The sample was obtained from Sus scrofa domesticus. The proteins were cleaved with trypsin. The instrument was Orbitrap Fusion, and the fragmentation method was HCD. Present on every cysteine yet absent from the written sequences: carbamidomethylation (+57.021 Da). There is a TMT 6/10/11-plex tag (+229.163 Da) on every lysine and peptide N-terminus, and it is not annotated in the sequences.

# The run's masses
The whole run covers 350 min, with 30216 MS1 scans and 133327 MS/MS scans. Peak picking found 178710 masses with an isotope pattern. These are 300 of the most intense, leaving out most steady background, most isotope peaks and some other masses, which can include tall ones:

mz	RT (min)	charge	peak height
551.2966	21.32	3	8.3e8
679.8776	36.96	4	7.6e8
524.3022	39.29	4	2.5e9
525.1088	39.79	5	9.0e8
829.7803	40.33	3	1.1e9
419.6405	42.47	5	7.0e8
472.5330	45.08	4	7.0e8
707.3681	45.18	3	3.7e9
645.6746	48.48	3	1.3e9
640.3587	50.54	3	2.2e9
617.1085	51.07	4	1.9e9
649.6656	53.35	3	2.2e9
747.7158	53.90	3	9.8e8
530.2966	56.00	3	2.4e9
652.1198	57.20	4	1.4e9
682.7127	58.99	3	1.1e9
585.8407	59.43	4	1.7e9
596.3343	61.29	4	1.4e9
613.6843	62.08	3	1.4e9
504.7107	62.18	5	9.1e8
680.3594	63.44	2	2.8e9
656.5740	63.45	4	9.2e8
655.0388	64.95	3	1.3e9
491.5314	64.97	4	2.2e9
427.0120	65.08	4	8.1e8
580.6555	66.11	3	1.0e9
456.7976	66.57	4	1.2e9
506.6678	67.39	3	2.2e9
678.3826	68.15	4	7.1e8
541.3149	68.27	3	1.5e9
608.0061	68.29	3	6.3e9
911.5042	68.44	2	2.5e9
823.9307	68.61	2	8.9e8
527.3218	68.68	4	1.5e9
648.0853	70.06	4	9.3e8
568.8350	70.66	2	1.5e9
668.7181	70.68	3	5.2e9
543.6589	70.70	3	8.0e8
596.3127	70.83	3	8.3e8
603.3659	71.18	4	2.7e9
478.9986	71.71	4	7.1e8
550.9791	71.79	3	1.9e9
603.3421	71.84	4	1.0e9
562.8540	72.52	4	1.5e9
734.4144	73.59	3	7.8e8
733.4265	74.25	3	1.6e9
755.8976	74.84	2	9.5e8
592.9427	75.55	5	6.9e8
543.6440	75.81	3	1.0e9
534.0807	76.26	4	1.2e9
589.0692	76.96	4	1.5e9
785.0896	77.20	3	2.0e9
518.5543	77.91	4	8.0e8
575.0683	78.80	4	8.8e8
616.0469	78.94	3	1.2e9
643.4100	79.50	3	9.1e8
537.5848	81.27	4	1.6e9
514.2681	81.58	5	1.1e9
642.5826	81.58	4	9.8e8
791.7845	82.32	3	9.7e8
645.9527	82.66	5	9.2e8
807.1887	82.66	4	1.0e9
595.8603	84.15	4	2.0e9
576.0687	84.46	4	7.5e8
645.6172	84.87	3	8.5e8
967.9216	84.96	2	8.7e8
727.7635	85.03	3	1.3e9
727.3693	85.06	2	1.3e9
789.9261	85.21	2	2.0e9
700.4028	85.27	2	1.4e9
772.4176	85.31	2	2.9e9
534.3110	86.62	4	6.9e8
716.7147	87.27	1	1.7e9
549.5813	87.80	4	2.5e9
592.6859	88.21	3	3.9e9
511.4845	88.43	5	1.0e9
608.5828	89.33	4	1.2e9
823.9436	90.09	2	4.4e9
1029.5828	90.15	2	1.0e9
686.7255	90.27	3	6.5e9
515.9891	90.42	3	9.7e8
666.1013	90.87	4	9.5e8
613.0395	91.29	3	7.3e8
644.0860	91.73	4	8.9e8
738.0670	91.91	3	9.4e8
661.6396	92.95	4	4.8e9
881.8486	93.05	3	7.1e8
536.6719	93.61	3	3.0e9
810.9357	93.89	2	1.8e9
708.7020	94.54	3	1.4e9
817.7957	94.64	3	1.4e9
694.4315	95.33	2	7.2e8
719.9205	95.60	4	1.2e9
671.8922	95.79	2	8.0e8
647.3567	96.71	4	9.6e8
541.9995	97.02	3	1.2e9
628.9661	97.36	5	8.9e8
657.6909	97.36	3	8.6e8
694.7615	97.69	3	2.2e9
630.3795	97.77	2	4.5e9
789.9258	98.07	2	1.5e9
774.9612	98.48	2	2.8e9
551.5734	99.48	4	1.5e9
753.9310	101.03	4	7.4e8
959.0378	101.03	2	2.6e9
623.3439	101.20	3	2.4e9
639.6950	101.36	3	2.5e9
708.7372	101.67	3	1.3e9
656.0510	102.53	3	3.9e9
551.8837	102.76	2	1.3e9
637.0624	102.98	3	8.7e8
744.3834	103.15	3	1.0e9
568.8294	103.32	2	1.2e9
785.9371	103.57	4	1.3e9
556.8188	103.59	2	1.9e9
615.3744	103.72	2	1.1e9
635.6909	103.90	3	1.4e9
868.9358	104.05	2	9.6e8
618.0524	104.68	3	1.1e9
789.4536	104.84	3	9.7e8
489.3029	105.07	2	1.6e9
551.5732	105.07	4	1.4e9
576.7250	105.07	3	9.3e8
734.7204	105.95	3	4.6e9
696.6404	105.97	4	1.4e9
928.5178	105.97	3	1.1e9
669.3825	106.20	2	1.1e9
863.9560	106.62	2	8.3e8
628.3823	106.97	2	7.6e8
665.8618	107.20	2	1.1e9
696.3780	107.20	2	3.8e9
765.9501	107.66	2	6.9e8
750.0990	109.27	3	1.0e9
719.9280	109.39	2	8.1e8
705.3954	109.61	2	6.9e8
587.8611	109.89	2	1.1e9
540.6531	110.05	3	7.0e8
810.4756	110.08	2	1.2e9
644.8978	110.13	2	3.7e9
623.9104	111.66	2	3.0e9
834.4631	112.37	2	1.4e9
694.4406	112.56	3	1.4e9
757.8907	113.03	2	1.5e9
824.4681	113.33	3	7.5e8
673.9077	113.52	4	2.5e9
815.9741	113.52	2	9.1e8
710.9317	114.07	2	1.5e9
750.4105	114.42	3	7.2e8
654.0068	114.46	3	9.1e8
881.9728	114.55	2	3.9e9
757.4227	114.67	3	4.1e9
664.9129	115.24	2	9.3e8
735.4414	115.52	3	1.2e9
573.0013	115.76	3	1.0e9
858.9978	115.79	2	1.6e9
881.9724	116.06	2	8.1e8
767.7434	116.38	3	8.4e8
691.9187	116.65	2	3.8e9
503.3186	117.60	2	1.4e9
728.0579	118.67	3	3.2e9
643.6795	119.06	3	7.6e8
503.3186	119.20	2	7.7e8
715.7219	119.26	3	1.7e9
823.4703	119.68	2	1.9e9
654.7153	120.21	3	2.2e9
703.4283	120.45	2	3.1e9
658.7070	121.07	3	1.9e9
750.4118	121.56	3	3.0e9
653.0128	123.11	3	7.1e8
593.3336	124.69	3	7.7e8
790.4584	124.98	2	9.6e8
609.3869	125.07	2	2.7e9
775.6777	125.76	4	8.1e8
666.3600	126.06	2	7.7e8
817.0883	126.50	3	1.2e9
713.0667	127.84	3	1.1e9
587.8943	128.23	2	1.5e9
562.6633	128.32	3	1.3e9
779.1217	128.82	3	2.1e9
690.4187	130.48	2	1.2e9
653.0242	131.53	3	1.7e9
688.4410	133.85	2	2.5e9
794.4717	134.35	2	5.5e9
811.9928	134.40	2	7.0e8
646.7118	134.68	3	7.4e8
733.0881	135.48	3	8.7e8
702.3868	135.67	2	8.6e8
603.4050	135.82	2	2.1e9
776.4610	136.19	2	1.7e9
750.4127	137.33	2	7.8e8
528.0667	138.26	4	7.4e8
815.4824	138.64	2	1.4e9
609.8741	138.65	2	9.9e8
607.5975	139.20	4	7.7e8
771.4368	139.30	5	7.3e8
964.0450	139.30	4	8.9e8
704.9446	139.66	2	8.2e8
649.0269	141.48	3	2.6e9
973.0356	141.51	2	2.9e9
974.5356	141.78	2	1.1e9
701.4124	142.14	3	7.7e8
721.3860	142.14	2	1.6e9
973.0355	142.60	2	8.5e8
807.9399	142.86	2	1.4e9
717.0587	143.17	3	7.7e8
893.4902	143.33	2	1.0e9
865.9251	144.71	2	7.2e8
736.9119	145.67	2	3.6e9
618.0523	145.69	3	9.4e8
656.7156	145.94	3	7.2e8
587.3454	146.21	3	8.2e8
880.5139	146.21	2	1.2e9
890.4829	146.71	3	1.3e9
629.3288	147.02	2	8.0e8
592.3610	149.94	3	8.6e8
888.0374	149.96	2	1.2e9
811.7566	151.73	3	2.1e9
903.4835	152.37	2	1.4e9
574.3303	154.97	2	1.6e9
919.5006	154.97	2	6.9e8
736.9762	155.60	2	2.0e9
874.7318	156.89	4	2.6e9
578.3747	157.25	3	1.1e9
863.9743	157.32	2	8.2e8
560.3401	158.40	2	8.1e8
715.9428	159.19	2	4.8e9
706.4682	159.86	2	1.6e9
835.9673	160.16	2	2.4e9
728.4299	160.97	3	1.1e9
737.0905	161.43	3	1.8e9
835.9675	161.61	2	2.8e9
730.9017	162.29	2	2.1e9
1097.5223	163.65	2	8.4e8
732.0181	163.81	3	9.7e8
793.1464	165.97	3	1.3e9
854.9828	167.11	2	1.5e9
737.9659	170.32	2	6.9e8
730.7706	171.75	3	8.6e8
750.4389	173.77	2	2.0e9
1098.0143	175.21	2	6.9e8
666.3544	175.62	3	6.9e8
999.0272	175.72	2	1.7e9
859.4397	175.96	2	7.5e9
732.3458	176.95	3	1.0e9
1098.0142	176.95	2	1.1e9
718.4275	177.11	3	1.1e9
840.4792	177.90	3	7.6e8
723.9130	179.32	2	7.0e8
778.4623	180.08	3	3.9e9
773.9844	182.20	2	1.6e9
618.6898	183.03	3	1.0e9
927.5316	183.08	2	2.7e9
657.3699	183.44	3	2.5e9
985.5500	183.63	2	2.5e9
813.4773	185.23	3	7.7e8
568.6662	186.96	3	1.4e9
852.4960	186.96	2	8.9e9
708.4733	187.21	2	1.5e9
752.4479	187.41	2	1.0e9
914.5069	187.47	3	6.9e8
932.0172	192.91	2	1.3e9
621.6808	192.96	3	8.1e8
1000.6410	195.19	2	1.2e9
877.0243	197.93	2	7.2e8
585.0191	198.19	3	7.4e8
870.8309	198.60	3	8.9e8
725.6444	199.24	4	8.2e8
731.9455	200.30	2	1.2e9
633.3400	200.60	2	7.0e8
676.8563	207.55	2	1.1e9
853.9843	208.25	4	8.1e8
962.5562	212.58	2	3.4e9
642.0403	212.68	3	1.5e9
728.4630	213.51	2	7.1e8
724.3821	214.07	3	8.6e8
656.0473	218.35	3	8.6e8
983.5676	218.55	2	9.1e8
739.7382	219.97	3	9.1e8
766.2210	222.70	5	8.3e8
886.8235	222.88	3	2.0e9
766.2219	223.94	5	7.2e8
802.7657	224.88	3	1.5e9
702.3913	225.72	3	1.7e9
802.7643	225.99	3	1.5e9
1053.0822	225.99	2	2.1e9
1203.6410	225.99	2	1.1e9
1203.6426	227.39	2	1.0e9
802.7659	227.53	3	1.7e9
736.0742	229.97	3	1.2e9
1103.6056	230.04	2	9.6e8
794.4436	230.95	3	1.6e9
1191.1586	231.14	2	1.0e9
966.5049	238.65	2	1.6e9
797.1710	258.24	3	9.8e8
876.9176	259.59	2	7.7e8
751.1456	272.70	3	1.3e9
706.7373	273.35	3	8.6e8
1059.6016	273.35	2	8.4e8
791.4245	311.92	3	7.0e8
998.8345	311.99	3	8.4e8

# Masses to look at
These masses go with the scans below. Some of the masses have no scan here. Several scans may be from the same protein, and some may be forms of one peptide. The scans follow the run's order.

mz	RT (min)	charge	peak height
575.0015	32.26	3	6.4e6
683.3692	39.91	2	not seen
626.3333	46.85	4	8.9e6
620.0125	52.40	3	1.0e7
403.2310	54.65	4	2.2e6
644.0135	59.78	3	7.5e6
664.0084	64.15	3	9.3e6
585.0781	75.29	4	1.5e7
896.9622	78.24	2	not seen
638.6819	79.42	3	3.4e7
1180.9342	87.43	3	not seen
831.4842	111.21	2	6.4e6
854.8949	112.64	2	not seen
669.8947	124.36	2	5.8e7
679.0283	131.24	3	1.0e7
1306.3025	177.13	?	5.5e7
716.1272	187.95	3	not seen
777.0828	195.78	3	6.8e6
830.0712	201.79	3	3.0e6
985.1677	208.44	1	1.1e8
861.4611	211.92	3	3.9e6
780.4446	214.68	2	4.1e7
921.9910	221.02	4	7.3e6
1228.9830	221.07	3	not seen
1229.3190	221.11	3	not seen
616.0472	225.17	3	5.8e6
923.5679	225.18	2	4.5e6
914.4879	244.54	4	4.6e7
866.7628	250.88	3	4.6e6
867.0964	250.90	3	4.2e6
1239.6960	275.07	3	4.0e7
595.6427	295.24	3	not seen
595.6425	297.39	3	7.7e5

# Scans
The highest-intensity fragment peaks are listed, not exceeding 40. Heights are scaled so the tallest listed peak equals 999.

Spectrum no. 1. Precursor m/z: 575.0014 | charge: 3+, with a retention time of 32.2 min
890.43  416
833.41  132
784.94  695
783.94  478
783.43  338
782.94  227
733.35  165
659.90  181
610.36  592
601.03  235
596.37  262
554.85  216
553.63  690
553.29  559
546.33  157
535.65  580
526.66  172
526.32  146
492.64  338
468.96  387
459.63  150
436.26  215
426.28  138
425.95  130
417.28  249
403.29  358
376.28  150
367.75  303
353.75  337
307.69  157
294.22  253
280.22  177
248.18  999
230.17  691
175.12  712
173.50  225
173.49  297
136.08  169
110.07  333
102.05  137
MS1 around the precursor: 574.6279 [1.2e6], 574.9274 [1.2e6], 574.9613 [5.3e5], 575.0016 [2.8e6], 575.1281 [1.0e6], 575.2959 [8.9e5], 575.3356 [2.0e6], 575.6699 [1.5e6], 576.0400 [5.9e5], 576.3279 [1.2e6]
Candidate: KFVGGSGQVTER
Conf.: 99%
Peak identities: immonium E at 102.05; y1 at 175.12; cleaved tag at 230.17; b1++ at 294.22; b2++ at 367.75; b3++ at 417.28; b7++ at 546.33; b8++ at 610.36; b9++ at 659.90; y8 at 833.41; y9 at 890.43

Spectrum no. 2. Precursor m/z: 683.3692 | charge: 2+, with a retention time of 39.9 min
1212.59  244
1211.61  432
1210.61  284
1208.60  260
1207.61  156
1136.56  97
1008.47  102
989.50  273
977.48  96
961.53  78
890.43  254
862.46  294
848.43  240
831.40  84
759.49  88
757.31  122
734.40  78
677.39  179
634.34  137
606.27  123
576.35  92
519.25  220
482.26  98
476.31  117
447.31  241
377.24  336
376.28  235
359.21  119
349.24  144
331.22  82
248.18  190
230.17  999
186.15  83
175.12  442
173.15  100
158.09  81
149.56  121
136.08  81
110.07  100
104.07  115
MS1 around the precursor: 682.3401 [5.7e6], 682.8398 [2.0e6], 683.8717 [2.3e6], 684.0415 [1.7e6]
Candidate: FVGGSGQVTER
Conf.: 99%
Peak identities: y1-NH3 at 158.09; y1 at 175.12; cleaved tag at 230.17; a1 at 349.24; b1 at 377.24; b2 at 476.31; b6 at 734.40; b7 at 862.46; y9 at 890.43; b8 at 961.53; y10 at 989.50
Probably co-isolated: EFQVDETNR (2+), giving y4 at 519.25; b3 at 634.34; b5 at 848.43; b6 at 977.48; y8 at 1008.47

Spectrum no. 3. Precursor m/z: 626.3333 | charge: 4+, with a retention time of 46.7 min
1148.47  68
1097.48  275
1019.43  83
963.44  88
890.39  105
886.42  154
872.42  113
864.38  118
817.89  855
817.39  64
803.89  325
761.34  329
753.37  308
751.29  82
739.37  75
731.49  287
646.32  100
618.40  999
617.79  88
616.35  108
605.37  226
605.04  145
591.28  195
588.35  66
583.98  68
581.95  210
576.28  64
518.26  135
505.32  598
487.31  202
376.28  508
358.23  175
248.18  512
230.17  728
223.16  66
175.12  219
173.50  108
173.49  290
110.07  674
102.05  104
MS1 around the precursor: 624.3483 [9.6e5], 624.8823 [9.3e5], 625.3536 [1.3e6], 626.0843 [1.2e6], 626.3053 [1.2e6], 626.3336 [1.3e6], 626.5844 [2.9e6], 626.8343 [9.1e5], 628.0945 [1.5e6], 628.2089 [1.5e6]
Candidate: QCQDEEEKEHIIEK
Conf.: 99%
Peak identities: immonium E at 102.05; immonium H at 110.07; cleaved tag at 230.17; b1 at 358.23; y1 at 376.28; y2-H2O at 487.31; y2 at 505.32; b2 at 518.26; b10+++ at 591.28; internal-EEK at 616.35; y3 at 618.40; b3 at 646.32; y4 at 731.49; b8++ at 753.37; b4 at 761.34; b9++ at 817.89; b10++ at 886.42; b5 at 890.39; b6 at 1019.43; b7 at 1148.47

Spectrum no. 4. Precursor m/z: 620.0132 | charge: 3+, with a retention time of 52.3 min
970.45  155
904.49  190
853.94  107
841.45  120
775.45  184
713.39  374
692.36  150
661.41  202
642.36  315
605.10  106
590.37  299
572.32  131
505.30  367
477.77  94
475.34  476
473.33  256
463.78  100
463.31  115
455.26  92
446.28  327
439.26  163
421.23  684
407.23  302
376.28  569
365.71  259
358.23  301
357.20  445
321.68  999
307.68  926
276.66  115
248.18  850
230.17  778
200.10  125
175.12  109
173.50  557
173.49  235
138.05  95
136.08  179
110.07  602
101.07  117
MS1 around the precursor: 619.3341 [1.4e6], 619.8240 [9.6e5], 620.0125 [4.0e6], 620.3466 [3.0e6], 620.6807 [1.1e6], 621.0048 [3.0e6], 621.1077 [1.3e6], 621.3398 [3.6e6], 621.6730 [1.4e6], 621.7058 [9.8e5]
Candidate: QFHAQIENADVK
Conf.: 99%
Peak identities: immonium Q at 101.07; immonium H at 110.07; internal-AQ at 200.10; cleaved tag at 230.17; b3++ at 321.68; b4++ at 357.20; b1 at 358.23; y1 at 376.28; b5++ at 421.23; y2 at 475.34; b6++ at 477.77; b2 at 505.30; y3 at 590.37; b3 at 642.36; y4 at 661.41; b4 at 713.39; y5 at 775.45; b5 at 841.45; y6 at 904.49

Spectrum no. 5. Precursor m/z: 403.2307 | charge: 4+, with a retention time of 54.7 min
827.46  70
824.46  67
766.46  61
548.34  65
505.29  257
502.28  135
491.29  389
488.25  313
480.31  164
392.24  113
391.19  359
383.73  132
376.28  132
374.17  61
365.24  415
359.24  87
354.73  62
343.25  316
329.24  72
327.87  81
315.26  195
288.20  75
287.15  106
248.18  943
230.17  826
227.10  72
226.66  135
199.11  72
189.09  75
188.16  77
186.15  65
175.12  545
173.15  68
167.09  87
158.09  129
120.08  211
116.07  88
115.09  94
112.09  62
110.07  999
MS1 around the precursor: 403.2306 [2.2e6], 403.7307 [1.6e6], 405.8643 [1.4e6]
Candidate: IHFRPELPSER
Conf.: 99%
Peak identities: immonium H at 110.07; immonium R-NH3 at 112.09; immonium F at 120.08; y1-NH3 at 158.09; y1 at 175.12; internal-PE-CO at 199.11; internal-PE at 227.10; cleaved tag at 230.17; a1 at 315.26; b1 at 343.25; y3-NH3 at 374.17; b4-NH3++ at 383.73; y3 at 391.19; b4++ at 392.24; b2 at 480.31; y4 at 488.25; b6++ at 505.29; b4-NH3 at 766.46

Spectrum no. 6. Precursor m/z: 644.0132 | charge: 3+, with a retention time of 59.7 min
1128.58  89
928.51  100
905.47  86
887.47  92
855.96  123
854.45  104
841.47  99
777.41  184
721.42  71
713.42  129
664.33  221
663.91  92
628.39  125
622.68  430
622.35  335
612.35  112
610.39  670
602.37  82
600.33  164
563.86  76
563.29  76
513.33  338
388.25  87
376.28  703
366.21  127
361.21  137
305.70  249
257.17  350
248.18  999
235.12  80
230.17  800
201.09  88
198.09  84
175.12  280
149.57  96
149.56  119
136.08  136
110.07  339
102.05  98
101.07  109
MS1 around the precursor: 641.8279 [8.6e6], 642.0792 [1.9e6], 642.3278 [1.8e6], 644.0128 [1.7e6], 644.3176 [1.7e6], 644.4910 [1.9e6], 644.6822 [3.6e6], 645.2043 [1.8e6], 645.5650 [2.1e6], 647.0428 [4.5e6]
Candidate: WM[Oxidation]TIQSAEQPHK
Conf.: 99%
Peak identities: immonium Q at 101.07; immonium E at 102.05; immonium H at 110.07; internal-AE at 201.09; cleaved tag at 230.17; internal-PH at 235.12; y2++ at 257.17; y3++ at 305.70; y4-NH3++ at 361.21; y1 at 376.28; a1 at 388.25; y2 at 513.33; b2 at 563.29; b3-CH4SO at 600.33; y3 at 610.39; prec-CH4SO+++ at 622.68; b3 at 664.33; b4-CH4SO at 713.42; y4-NH3 at 721.42; b4 at 777.41; b5-CH4SO at 841.47; b5-H2O at 887.47; b5 at 905.47; b6-CH4SO at 928.51; b8-CH4SO at 1128.58

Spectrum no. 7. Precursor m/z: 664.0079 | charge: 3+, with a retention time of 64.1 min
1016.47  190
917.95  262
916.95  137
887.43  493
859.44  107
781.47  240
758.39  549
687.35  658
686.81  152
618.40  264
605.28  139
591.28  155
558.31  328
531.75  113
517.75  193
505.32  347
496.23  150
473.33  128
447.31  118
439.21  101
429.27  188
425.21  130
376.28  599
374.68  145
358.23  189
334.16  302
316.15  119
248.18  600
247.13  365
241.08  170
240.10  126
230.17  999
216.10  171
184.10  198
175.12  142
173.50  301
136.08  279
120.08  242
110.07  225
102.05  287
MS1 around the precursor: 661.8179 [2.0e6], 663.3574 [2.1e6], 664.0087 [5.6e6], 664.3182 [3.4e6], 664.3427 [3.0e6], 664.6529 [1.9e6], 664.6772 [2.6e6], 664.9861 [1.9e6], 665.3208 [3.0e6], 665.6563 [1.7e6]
Candidate: SCRDENAFYLEK
Conf.: 99%
Peak identities: immonium E at 102.05; immonium F at 120.08; immonium Y at 136.08; cleaved tag at 230.17; b4++ at 374.68; y1 at 376.28; b5++ at 439.21; b6++ at 496.23; y2 at 505.32; b7++ at 531.75; b8++ at 605.28; y3 at 618.40; b9++ at 686.81; y4 at 781.47

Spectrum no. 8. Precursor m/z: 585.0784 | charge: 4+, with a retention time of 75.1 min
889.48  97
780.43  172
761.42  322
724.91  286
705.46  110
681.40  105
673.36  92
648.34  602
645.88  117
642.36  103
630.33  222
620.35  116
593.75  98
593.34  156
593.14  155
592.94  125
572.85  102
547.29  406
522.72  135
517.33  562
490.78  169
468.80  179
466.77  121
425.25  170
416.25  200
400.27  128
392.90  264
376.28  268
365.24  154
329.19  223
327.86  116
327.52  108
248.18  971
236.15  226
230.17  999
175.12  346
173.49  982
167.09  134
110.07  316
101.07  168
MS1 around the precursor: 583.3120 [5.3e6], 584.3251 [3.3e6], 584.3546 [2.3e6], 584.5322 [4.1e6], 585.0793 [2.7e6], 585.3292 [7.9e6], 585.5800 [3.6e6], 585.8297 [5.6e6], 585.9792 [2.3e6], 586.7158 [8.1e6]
Candidate: WMTIQSAEQPHKIPGR
Conf.: 99%
Peak identities: immonium Q at 101.07; immonium H at 110.07; y1 at 175.12; cleaved tag at 230.17; y3 at 329.19; y5++ at 400.27; b1 at 416.25; y4-NH3 at 425.25; y6++ at 468.80; y7++ at 517.33; b2 at 547.29; y8-NH3++ at 572.85; a3 at 620.35; b3-H2O at 630.33; y9++ at 645.88; b3 at 648.34; y10++ at 681.40; internal-PHKI at 705.46; y11++ at 724.91; b4 at 761.42; y12-NH3++ at 780.43; b5 at 889.48

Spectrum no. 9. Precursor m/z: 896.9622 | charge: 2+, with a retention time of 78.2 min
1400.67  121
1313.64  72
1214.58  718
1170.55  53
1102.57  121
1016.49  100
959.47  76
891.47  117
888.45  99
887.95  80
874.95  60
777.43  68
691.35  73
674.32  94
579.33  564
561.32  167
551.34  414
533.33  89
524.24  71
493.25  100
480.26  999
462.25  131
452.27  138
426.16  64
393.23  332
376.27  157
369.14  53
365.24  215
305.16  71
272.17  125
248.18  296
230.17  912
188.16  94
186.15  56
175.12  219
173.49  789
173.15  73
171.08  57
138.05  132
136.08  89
Candidate: YSVPTGGPNPTGNFR
Conf.: 99%
Peak identities: immonium Y at 136.08; y1 at 175.12; cleaved tag at 230.17; y2-NH3 at 305.16; a1 at 365.24; b1 at 393.23; a2 at 452.27; b2-H2O at 462.25; b2 at 480.26; y4 at 493.25; internal-PTGGPN at 524.24; a3 at 551.34; b3-H2O at 561.32; b3 at 579.33; y6-NH3 at 674.32; y6 at 691.35; b5 at 777.43; prec-H2O++ at 887.95; prec-NH3++ at 888.45; b7 at 891.47; y9 at 959.47; y10 at 1016.49; b9 at 1102.57; y12 at 1214.58; y13 at 1313.64; y14 at 1400.67

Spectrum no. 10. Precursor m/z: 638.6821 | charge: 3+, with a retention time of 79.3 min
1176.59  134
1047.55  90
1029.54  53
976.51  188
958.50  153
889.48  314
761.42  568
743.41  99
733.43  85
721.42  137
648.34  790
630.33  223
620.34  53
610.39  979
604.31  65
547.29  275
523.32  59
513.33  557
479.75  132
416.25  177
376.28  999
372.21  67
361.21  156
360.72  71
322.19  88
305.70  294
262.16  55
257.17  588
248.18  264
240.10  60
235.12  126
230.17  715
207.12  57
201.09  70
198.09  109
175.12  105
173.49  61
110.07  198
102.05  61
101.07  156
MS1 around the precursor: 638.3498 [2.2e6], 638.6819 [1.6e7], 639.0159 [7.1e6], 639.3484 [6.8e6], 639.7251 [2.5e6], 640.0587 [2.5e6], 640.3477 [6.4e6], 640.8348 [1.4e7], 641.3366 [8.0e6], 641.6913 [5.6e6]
Against scan 6, this peptide measures about 15.99 Da lighter. The peaks in common include that scan's y1, y2, y2++, y3 and y3++. Moved by the same mass: scan 6's b2 to 547.29, b3 to 648.34, b4 to 761.42, b5 to 889.48.
Candidate: WMTIQSAEQPHK
Conf.: 99%
Peak identities: immonium Q at 101.07; immonium E at 102.05; immonium H at 110.07; internal-AE at 201.09; internal-PH-CO at 207.12; cleaved tag at 230.17; internal-PH at 235.12; y2++ at 257.17; y3++ at 305.70; y4-NH3++ at 361.21; y1 at 376.28; b1 at 416.25; y2 at 513.33; b2 at 547.29; y3 at 610.39; a3 at 620.34; b3-H2O at 630.33; b3 at 648.34; y4-NH3 at 721.42; a4 at 733.43; b4-H2O at 743.41; b4 at 761.42; b5 at 889.48; b6-H2O at 958.50; b6 at 976.51; b7-H2O at 1029.54; b7 at 1047.55; b8 at 1176.59

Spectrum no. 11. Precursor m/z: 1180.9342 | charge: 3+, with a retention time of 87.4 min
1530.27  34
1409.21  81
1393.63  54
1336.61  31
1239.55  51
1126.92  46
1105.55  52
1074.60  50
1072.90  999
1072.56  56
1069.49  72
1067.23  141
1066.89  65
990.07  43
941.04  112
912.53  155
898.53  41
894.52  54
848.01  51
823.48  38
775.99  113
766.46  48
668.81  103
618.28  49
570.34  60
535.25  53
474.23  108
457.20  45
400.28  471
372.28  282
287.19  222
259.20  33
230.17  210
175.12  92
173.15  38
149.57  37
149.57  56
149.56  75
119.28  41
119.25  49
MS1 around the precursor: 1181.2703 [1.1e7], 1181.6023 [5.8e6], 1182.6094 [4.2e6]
Candidate: no confident match

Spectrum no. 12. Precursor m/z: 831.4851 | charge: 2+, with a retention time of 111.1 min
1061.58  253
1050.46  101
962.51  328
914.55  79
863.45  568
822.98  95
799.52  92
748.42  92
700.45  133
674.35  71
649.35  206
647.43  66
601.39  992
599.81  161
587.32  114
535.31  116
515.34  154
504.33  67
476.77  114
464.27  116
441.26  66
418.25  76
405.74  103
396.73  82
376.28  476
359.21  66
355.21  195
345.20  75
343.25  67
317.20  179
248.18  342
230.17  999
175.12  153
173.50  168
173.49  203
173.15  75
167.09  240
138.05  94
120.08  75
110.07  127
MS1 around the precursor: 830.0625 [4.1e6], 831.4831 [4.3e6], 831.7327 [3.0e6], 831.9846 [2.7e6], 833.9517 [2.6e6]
Candidate: SFANVDVVPQK
Conf.: 99%
Peak identities: immonium F at 120.08; cleaved tag at 230.17; b1 at 317.20; y1 at 376.28; b2 at 464.27; y2 at 504.33; b3 at 535.31; y3 at 601.39; b4 at 649.35; y4 at 700.45; b5 at 748.42; y5 at 799.52; prec-NH3++ at 822.98; b6 at 863.45; y6 at 914.55; b7 at 962.51; b8 at 1061.58

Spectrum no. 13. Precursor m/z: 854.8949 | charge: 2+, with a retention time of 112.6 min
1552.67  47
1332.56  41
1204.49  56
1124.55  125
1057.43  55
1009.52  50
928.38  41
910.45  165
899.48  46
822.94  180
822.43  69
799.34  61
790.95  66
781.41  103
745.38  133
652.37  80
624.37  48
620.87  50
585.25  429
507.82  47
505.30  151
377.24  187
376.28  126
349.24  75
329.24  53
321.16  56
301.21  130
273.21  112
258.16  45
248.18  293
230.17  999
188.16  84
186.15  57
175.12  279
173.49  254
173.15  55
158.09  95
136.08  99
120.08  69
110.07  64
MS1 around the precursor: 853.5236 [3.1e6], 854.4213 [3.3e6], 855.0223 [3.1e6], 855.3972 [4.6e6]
Candidate: FQFEEVDCSYR
Conf.: 99%
Peak identities: immonium F at 120.08; immonium Y at 136.08; y1-NH3 at 158.09; y1 at 175.12; cleaved tag at 230.17; y2-NH3 at 321.16; a1 at 349.24; b1 at 377.24; b2 at 505.30; y4 at 585.25; a3 at 624.37; b3 at 652.37; b4 at 781.41; y6 at 799.34; b5 at 910.45; y7 at 928.38; b6 at 1009.52; y8 at 1057.43; b7 at 1124.55; y9 at 1204.49; y10 at 1332.56

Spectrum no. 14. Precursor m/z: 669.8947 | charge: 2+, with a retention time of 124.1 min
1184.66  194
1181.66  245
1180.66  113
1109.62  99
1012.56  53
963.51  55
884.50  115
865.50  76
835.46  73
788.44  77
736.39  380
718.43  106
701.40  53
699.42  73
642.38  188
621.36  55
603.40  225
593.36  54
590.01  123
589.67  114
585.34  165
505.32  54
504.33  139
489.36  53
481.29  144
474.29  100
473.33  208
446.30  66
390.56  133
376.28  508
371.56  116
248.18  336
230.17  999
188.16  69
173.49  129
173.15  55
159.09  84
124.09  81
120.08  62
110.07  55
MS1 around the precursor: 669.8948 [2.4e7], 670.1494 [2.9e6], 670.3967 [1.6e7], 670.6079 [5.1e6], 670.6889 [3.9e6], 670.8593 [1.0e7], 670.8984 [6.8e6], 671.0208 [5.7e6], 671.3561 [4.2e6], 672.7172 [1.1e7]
Candidate: PFFDVQK
Conf.: 99%
Peak identities: immonium F at 120.08; cleaved tag at 230.17; y1 at 376.28; a2 at 446.30; b2 at 474.29; y2 at 504.33; a3 at 593.36; y3 at 603.40; b3 at 621.36; y4-NH3 at 701.40; y4 at 718.43; b4 at 736.39; b5 at 835.46; y5 at 865.50; b6 at 963.51; y6 at 1012.56

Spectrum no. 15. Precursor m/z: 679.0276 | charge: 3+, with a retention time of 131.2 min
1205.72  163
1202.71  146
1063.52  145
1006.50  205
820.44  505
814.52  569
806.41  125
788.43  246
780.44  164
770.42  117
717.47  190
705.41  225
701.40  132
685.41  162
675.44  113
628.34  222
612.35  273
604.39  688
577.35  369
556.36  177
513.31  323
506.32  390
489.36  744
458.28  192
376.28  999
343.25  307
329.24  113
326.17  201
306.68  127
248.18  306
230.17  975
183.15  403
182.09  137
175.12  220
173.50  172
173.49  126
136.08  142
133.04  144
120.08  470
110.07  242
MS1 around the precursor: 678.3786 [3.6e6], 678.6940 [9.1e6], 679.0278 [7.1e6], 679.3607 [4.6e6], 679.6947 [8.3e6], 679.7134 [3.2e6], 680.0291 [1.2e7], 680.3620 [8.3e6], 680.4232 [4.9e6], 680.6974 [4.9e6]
Candidate: no confident match
Seems to contain ions of: LYAQDADGCPIDIK (3+), giving y1 at 376.28; y2 at 489.36; b2 at 506.32; b3 at 577.35; y3 at 604.39; b4 at 705.41; y4 at 717.47; y5 at 814.52; b5 at 820.44; b7 at 1006.50; b8 at 1063.52

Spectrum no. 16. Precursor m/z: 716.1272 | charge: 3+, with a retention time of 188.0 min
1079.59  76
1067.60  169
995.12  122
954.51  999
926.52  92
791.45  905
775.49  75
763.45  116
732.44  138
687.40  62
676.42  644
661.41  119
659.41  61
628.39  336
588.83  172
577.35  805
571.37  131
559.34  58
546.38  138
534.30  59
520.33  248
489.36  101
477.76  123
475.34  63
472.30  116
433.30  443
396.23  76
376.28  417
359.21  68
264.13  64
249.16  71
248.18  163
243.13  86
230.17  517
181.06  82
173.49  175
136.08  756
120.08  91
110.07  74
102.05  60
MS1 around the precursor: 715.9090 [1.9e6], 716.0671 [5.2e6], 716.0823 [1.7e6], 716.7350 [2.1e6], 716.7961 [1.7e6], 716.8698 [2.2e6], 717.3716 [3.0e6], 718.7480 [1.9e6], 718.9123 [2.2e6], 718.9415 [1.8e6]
Candidate: VTLSSLKEELVLK
Conf.: 60%
Could also be: LENKKEGIGLK isolated at M+1 - 5%
Another sequence also explains some of the peaks.
Peak identities (top candidate): immonium E at 102.05; cleaved tag at 230.17; y1 at 376.28; y2 at 489.36
Probably co-isolated: ELVGYYIESSVVGSGK (3+), giving y2 at 433.30; b2 at 472.30; y3 at 520.33; b3 at 571.37; y4 at 577.35; b4 at 628.39; y5 at 676.42; y6 at 775.49; b5 at 791.45; b6 at 954.51; b7 at 1067.60

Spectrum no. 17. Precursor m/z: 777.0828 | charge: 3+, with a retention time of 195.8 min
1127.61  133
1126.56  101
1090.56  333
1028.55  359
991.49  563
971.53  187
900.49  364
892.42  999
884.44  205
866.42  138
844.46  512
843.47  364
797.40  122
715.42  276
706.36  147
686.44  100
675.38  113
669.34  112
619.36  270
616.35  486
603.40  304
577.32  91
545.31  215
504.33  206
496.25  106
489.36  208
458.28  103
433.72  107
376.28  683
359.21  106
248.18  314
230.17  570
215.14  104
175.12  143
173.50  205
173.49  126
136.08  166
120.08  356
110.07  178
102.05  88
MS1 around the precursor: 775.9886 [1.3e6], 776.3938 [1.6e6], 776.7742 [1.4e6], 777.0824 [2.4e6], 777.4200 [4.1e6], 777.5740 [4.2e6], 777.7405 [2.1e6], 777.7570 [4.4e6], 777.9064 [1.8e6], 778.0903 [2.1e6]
Candidate: EYFQSLETIEQIDQK
Conf.: 99%
Peak identities: immonium E at 102.05; immonium F at 120.08; immonium Y at 136.08; cleaved tag at 230.17; b1 at 359.21; y1 at 376.28; y2 at 504.33; y3 at 619.36; b3 at 669.34; y4-NH3 at 715.42; b4 at 797.40; y5-NH3 at 843.47; b5-H2O at 866.42; b5 at 884.44; y6-H2O at 971.53; b7 at 1126.56

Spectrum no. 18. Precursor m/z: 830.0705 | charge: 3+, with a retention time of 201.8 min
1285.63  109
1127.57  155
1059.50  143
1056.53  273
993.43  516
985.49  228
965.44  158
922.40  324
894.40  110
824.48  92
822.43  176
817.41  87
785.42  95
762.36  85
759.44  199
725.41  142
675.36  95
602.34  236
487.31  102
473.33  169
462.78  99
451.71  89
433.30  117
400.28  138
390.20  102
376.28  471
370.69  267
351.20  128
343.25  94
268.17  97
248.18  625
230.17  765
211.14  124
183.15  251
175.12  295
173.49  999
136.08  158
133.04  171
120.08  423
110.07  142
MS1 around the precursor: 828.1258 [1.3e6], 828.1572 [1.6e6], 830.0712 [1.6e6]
Candidate: GISDCCAPLGTAAYFQCLVR
Conf.: 99%
Peak identities: immonium F at 120.08; immonium C(cam) at 133.04; immonium Y at 136.08; y1 at 175.12; cleaved tag at 230.17; internal-PLG at 268.17; b2 at 400.28; b3 at 487.31; b4 at 602.34; y5 at 675.36; b5 at 762.36; y6 at 822.43; a6 at 894.40; b6 at 922.40; a7 at 965.44; y7 at 985.49; b7 at 993.43; y8 at 1056.53; y9 at 1127.57; y11 at 1285.63

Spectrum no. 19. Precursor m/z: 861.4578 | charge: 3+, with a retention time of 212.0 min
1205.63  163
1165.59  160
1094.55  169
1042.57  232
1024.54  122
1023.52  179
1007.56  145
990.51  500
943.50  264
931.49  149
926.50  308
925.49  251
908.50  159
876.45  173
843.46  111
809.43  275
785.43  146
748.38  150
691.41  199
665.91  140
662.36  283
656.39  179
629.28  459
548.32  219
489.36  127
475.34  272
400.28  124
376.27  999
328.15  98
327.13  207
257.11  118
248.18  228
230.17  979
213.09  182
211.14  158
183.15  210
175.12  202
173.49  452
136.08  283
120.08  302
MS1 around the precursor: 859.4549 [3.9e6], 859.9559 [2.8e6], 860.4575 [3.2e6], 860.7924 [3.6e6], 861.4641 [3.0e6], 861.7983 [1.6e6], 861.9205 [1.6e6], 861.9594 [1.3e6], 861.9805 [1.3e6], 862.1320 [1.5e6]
Candidate: LNQAEGTVYPLVDDFSEVK
Conf.: 90%
Peak identities: immonium F at 120.08; immonium Y at 136.08; cleaved tag at 230.17; y1 at 376.27; y2 at 475.34; b4 at 656.39; y4 at 691.41; b5 at 785.43; b7-H2O at 925.49; b7 at 943.50; y16-H2O++ at 990.51; b8 at 1042.57; b9 at 1205.63
Probably co-isolated: GM[Oxidation]SLNLEPDNVGVVVFGNDK (3+), giving y4 at 662.36; b5 at 748.38; y5 at 809.43; y6 at 908.50

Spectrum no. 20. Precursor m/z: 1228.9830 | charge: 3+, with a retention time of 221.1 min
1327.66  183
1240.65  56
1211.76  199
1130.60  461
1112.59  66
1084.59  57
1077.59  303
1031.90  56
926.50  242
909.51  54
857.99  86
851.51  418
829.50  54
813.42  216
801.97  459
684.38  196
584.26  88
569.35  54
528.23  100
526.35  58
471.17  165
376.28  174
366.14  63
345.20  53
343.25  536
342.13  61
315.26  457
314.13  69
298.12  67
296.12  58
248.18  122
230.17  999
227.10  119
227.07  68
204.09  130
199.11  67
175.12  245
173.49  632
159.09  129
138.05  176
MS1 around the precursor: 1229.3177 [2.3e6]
Candidate: IPEDEIWQSEPESVDVPAKPITTTFLER
Conf.: 90%
Peak identities: immonium W at 159.09; y1 at 175.12; internal-PE-CO at 199.11; internal-PE at 227.10; cleaved tag at 230.17; internal-SEP-H2O at 296.12; internal-SEP at 314.13; a1 at 315.26; internal-PED at 342.13; b1 at 343.25; internal-PEDE at 471.17; internal-PAK at 526.35; internal-PESVD at 528.23; b3 at 569.35; internal-PEDEI at 584.26; b4 at 684.38; y12++ at 801.97; b5 at 813.42; y13++ at 851.51; b6 at 926.50; y9 at 1077.59; a7 at 1084.59; b7 at 1112.59; b8 at 1240.65; b9 at 1327.66

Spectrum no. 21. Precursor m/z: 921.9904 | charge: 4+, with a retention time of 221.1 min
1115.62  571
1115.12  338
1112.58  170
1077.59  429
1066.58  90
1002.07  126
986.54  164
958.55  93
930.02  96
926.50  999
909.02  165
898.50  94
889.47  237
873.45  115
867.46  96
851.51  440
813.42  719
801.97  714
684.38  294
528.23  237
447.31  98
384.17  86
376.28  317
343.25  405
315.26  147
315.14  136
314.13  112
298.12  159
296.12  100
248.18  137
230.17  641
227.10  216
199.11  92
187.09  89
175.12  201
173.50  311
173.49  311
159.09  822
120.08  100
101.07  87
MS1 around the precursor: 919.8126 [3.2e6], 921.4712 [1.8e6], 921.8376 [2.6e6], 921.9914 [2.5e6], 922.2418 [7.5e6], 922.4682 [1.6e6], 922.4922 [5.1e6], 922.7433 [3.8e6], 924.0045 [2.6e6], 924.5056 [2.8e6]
The same neutral mass as scan 20, in a different charge state and at about the same time. Recurring here: scan 20's b4, b5, b6, b7, y1, y9, y12++ and y13++.
Candidate: IPEDEIWQSEPESVDVPAKPITTTFLER
Conf.: 99%
Peak identities: immonium Q at 101.07; immonium F at 120.08; immonium W at 159.09; y1 at 175.12; internal-PE-CO at 199.11; internal-PE at 227.10; cleaved tag at 230.17; internal-SEP-H2O at 296.12; internal-SEP at 314.13; internal-WQ at 315.14; a1 at 315.26; b1 at 343.25; internal-PESVD at 528.23; b4 at 684.38; y12++ at 801.97; b5 at 813.42; y13++ at 851.51; y7 at 867.46; a6 at 898.50; y14++ at 909.02; b6 at 926.50; y15++ at 958.55; y16++ at 1002.07; y17++ at 1066.58; y9 at 1077.59; b7 at 1112.58; y18++ at 1115.12; y18++ isotope at 1115.62

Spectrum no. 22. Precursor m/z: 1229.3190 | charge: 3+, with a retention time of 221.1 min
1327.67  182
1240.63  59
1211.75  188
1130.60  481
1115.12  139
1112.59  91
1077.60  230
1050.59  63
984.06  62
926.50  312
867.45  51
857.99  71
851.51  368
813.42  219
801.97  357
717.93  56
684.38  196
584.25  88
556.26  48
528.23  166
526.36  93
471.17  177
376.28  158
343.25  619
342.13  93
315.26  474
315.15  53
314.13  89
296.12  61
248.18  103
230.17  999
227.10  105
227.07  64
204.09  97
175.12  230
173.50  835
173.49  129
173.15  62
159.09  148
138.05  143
Candidate: IPEDEIWQSEPESVDVPAKPITTTFLER isolated at M+1
Conf.: 99%
Peak identities: immonium W at 159.09; y1 at 175.12; internal-PE at 227.10; cleaved tag at 230.17; internal-SEP-H2O at 296.12; internal-SEP at 314.13; internal-WQ at 315.15; a1 at 315.26; internal-PED at 342.13; b1 at 343.25; internal-PEDE at 471.17; internal-PAK at 526.36; internal-PESVD at 528.23; internal-PEDEI at 584.25; b4 at 684.38; y10++ at 717.93; y12++ at 801.97; b5 at 813.42; y13++ at 851.51; y7 at 867.45; b6 at 926.50; y9 at 1077.60; b7 at 1112.59; y18++ at 1115.12; b8 at 1240.63; b9 at 1327.67

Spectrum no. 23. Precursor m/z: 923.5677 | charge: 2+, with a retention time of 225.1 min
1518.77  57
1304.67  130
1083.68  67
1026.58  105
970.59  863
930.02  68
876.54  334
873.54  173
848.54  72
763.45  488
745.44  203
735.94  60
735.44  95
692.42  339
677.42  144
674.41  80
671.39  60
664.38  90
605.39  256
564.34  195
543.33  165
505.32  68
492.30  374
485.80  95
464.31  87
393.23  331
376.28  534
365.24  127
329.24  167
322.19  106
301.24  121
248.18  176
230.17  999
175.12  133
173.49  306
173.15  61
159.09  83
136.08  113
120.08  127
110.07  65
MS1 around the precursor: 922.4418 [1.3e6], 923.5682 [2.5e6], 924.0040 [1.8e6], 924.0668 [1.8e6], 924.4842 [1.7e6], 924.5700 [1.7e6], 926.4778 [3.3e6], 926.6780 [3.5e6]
Candidate: YVISAIPPVLGMK
Conf.: 99%
Peak identities: immonium Y at 136.08; cleaved tag at 230.17; a1 at 365.24; y1 at 376.28; b1 at 393.23; a2 at 464.31; y7++ at 485.80; b2 at 492.30; y3 at 564.34; b3 at 605.39; b4-H2O at 674.41; y4 at 677.42; b4 at 692.42; b5-H2O at 745.44; b5 at 763.45; a6 at 848.54; y6 at 873.54; b6 at 876.54; y7 at 970.59; y8 at 1083.68

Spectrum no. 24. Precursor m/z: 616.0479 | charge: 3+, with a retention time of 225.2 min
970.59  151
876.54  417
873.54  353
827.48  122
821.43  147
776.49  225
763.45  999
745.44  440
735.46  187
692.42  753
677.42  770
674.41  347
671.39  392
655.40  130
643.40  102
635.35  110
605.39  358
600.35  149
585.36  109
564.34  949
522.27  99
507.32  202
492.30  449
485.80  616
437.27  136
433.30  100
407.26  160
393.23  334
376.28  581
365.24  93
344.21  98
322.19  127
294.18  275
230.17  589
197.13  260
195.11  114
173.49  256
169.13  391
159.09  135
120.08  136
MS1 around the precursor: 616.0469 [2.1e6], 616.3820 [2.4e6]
Same neutral mass as scan 23, at another charge and at about the same time. Recurring here: scan 23's b5, b6, y1, y3, y4, y6, y7 and y7++.
Candidate: YVISAIPPVLGMK
Conf.: 99%
Peak identities: internal-PV-CO at 169.13; internal-PP at 195.11; internal-PV at 197.13; cleaved tag at 230.17; internal-PPV at 294.18; a1 at 365.24; y1 at 376.28; b1 at 393.23; internal-IPPV at 407.26; y6++ at 437.27; y7++ at 485.80; b2 at 492.30; y2 at 507.32; y3 at 564.34; b3 at 605.39; b4-H2O at 674.41; y4 at 677.42; b4 at 692.42; a5 at 735.46; b5-H2O at 745.44; b5 at 763.45; y5 at 776.49; y6 at 873.54; b6 at 876.54; y7 at 970.59

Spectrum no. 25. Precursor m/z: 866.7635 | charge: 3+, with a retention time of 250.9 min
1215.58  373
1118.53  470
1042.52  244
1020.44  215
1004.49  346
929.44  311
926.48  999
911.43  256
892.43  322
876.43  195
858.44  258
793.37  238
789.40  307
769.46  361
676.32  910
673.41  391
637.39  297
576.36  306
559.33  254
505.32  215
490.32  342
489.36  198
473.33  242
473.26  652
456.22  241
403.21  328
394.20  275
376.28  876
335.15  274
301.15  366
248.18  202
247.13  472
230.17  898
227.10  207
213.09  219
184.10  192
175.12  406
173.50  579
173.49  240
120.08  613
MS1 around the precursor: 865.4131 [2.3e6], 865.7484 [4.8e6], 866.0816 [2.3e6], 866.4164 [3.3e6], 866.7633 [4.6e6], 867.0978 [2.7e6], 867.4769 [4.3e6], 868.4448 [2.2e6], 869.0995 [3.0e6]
Candidate: FIFSSDITNEPPEVFQDMPR
Conf.: 90%
Peak identities: immonium F at 120.08; y1 at 175.12; cleaved tag at 230.17; y3 at 403.21; b2 at 490.32; b3 at 637.39; y6 at 793.37; y7 at 892.43; b6 at 926.48; y9 at 1118.53; y10 at 1215.58
Probably co-isolated: MEADLSQLQTEVEEAVQECR (3+), giving y2 at 335.15; b4 at 676.32; b5 at 789.40; b6 at 876.43; b7 at 1004.49; y8 at 1020.44

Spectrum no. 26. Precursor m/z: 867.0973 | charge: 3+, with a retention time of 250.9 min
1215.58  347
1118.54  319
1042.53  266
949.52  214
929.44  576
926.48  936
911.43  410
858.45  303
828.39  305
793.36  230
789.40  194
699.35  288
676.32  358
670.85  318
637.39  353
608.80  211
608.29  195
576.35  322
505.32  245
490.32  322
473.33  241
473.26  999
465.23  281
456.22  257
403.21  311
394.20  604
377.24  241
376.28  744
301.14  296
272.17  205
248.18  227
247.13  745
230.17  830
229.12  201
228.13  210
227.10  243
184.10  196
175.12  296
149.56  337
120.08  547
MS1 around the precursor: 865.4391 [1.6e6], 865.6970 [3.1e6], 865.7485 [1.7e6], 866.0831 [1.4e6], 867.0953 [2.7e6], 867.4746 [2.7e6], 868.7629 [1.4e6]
Candidate: FIFSSDITNEPPEVFQDMPR isolated at M+1
Conf.: 98%
Peak identities: immonium F at 120.08; y1 at 175.12; cleaved tag at 230.17; y2 at 272.17; b1 at 377.24; y3 at 403.21; b2 at 490.32; y10++ at 608.29; y10++ isotope at 608.80; b3 at 637.39; y6 at 793.36; y14-NH3++ at 828.39; b6 at 926.48; y9 at 1118.54; y10 at 1215.58

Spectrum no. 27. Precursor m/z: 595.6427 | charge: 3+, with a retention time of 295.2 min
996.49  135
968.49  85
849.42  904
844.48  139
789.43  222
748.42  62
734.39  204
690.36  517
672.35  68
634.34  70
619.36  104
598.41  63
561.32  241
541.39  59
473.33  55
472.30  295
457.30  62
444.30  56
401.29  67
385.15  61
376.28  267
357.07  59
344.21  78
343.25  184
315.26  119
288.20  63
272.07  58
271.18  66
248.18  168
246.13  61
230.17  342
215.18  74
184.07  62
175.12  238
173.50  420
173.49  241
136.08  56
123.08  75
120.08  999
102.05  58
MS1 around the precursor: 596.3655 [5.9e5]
Candidate: IEFDDFVECLLR
Conf.: 99%
Peak identities: immonium E at 102.05; immonium F at 120.08; y1 at 175.12; cleaved tag at 230.17; y2-NH3 at 271.18; y2 at 288.20; a1 at 315.26; b1 at 343.25; y3 at 401.29; a2 at 444.30; b2 at 472.30; y4 at 561.32; b3 at 619.36; y5-H2O at 672.35; y5 at 690.36; b4 at 734.39; y6 at 789.43; b5 at 849.42; a6 at 968.49; b6 at 996.49

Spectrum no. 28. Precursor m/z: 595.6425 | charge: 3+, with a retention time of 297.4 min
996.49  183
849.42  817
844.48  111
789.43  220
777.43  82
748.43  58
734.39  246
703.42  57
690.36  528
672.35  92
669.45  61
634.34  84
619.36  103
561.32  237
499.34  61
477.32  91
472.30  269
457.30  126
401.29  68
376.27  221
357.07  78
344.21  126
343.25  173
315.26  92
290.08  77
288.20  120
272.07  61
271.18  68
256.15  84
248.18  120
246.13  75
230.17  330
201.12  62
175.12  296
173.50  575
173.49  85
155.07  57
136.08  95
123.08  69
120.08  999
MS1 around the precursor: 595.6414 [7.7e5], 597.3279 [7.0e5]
The same precursor as scan 27, but 2 min later. Recurring here: that scan's b5, b6, y1, y2, y3, y4, y5 and y6.
Candidate: IEFDDFVECLLR
Conf.: 99%
Peak identities: immonium F at 120.08; y1 at 175.12; cleaved tag at 230.17; y2-NH3 at 271.18; internal-EC-H2O at 272.07; y2 at 288.20; internal-EC at 290.08; a1 at 315.26; b1 at 343.25; y3 at 401.29; b2 at 472.30; y4 at 561.32; b3 at 619.36; y5-H2O at 672.35; y5 at 690.36; b4 at 734.39; y6 at 789.43; b5 at 849.42; b6 at 996.49

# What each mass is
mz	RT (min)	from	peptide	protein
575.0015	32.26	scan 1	KFVGGSGQVTER	MAOB
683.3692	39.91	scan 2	FVGGSGQVTER	MAOB
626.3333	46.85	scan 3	QCQDEEEKEHIIEK	Ig-like domain-containing protein (A0A8D1TAI4)
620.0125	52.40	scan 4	QFHAQIENADVK	Ig-like domain-containing protein (A0A8D1TAI4)
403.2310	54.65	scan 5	IHFRPELPSER	a variant or close relative of MAOB
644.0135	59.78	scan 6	WM[Oxidation]TIQSAEQPHK	NDUFS5
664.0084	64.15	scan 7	SCRDENAFYLEK	Ig-like domain-containing protein (A0A8D1TAI4)
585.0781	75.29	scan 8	WMTIQSAEQPHKIPGR	NDUFS5
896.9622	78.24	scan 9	YSVPTGGPNPTGNFR	Ig-like domain-containing protein (A0A8D1TAI4)
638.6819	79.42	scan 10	WMTIQSAEQPHK	NDUFS5
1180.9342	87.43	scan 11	no label	-
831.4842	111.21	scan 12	SFANVDVVPQK	Ig-like domain-containing protein (A0A8D1TAI4)
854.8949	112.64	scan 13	FQFEEVDCSYR	Ig-like domain-containing protein (A0A8D1TAI4)
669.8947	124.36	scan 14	PFFDVQK	NDUFS5
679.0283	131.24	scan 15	no label	-
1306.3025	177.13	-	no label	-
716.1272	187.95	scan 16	VTLSSLKEELVLK (uncertain)	Ig-like domain-containing protein (A0A8D1TAI4), if the peptide is right
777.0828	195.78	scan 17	EYFQSLETIEQIDQK	Ig-like domain-containing protein (A0A8D1TAI4)
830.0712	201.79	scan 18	GISDCCAPLGTAAYFQCLVR	Ig-like domain-containing protein (A0A8D1TAI4)
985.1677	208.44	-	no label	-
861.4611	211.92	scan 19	LNQAEGTVYPLVDDFSEVK	Ig-like domain-containing protein (A0A8D1TAI4)
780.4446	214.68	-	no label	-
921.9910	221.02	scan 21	IPEDEIWQSEPESVDVPAKPITTTFLER	MAOB
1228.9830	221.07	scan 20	IPEDEIWQSEPESVDVPAKPITTTFLER	MAOB
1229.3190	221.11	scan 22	IPEDEIWQSEPESVDVPAKPITTTFLER isolated at M+1	MAOB
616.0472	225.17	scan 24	YVISAIPPVLGMK	MAOB
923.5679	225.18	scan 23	YVISAIPPVLGMK	MAOB
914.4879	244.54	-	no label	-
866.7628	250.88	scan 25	FIFSSDITNEPPEVFQDMPR	Ig-like domain-containing protein (A0A8D1TAI4)
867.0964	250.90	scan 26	FIFSSDITNEPPEVFQDMPR isolated at M+1	Ig-like domain-containing protein (A0A8D1TAI4)
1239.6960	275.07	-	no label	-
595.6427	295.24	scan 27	IEFDDFVECLLR	NDUFS5
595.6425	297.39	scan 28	IEFDDFVECLLR	NDUFS5

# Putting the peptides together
- Scans 1, 2, 5, 20, 21, 22, 23 and 24: 5 peptides of Amine oxidase [flavin-containing] B (MAOB, Q6PLK3) or of its close relatives.
- Scans 3, 4, 7, 9, 12, 13, 17, 18, 19, 25 and 26: 10 peptides of Ig-like domain-containing protein (A0A8D1TAI4). These scans cover residues 4130-4149, 4188-4198, 4288-4302, 4337-4350, 4353-4371, 4560-4571, 4674-4685, 5095-5109, 5244-5254 and 5497-5516 of its 5582 residues. Scan 16 may belong here too.
- Scans 6, 8, 10, 14, 27 and 28: 4 peptides of NADH dehydrogenase [ubiquinone] iron-sulfur protein 5 (NDUFS5, A0A4X1VX77). These scans cover residues 2-8, 17-32 and 58-69 of its 106 residues.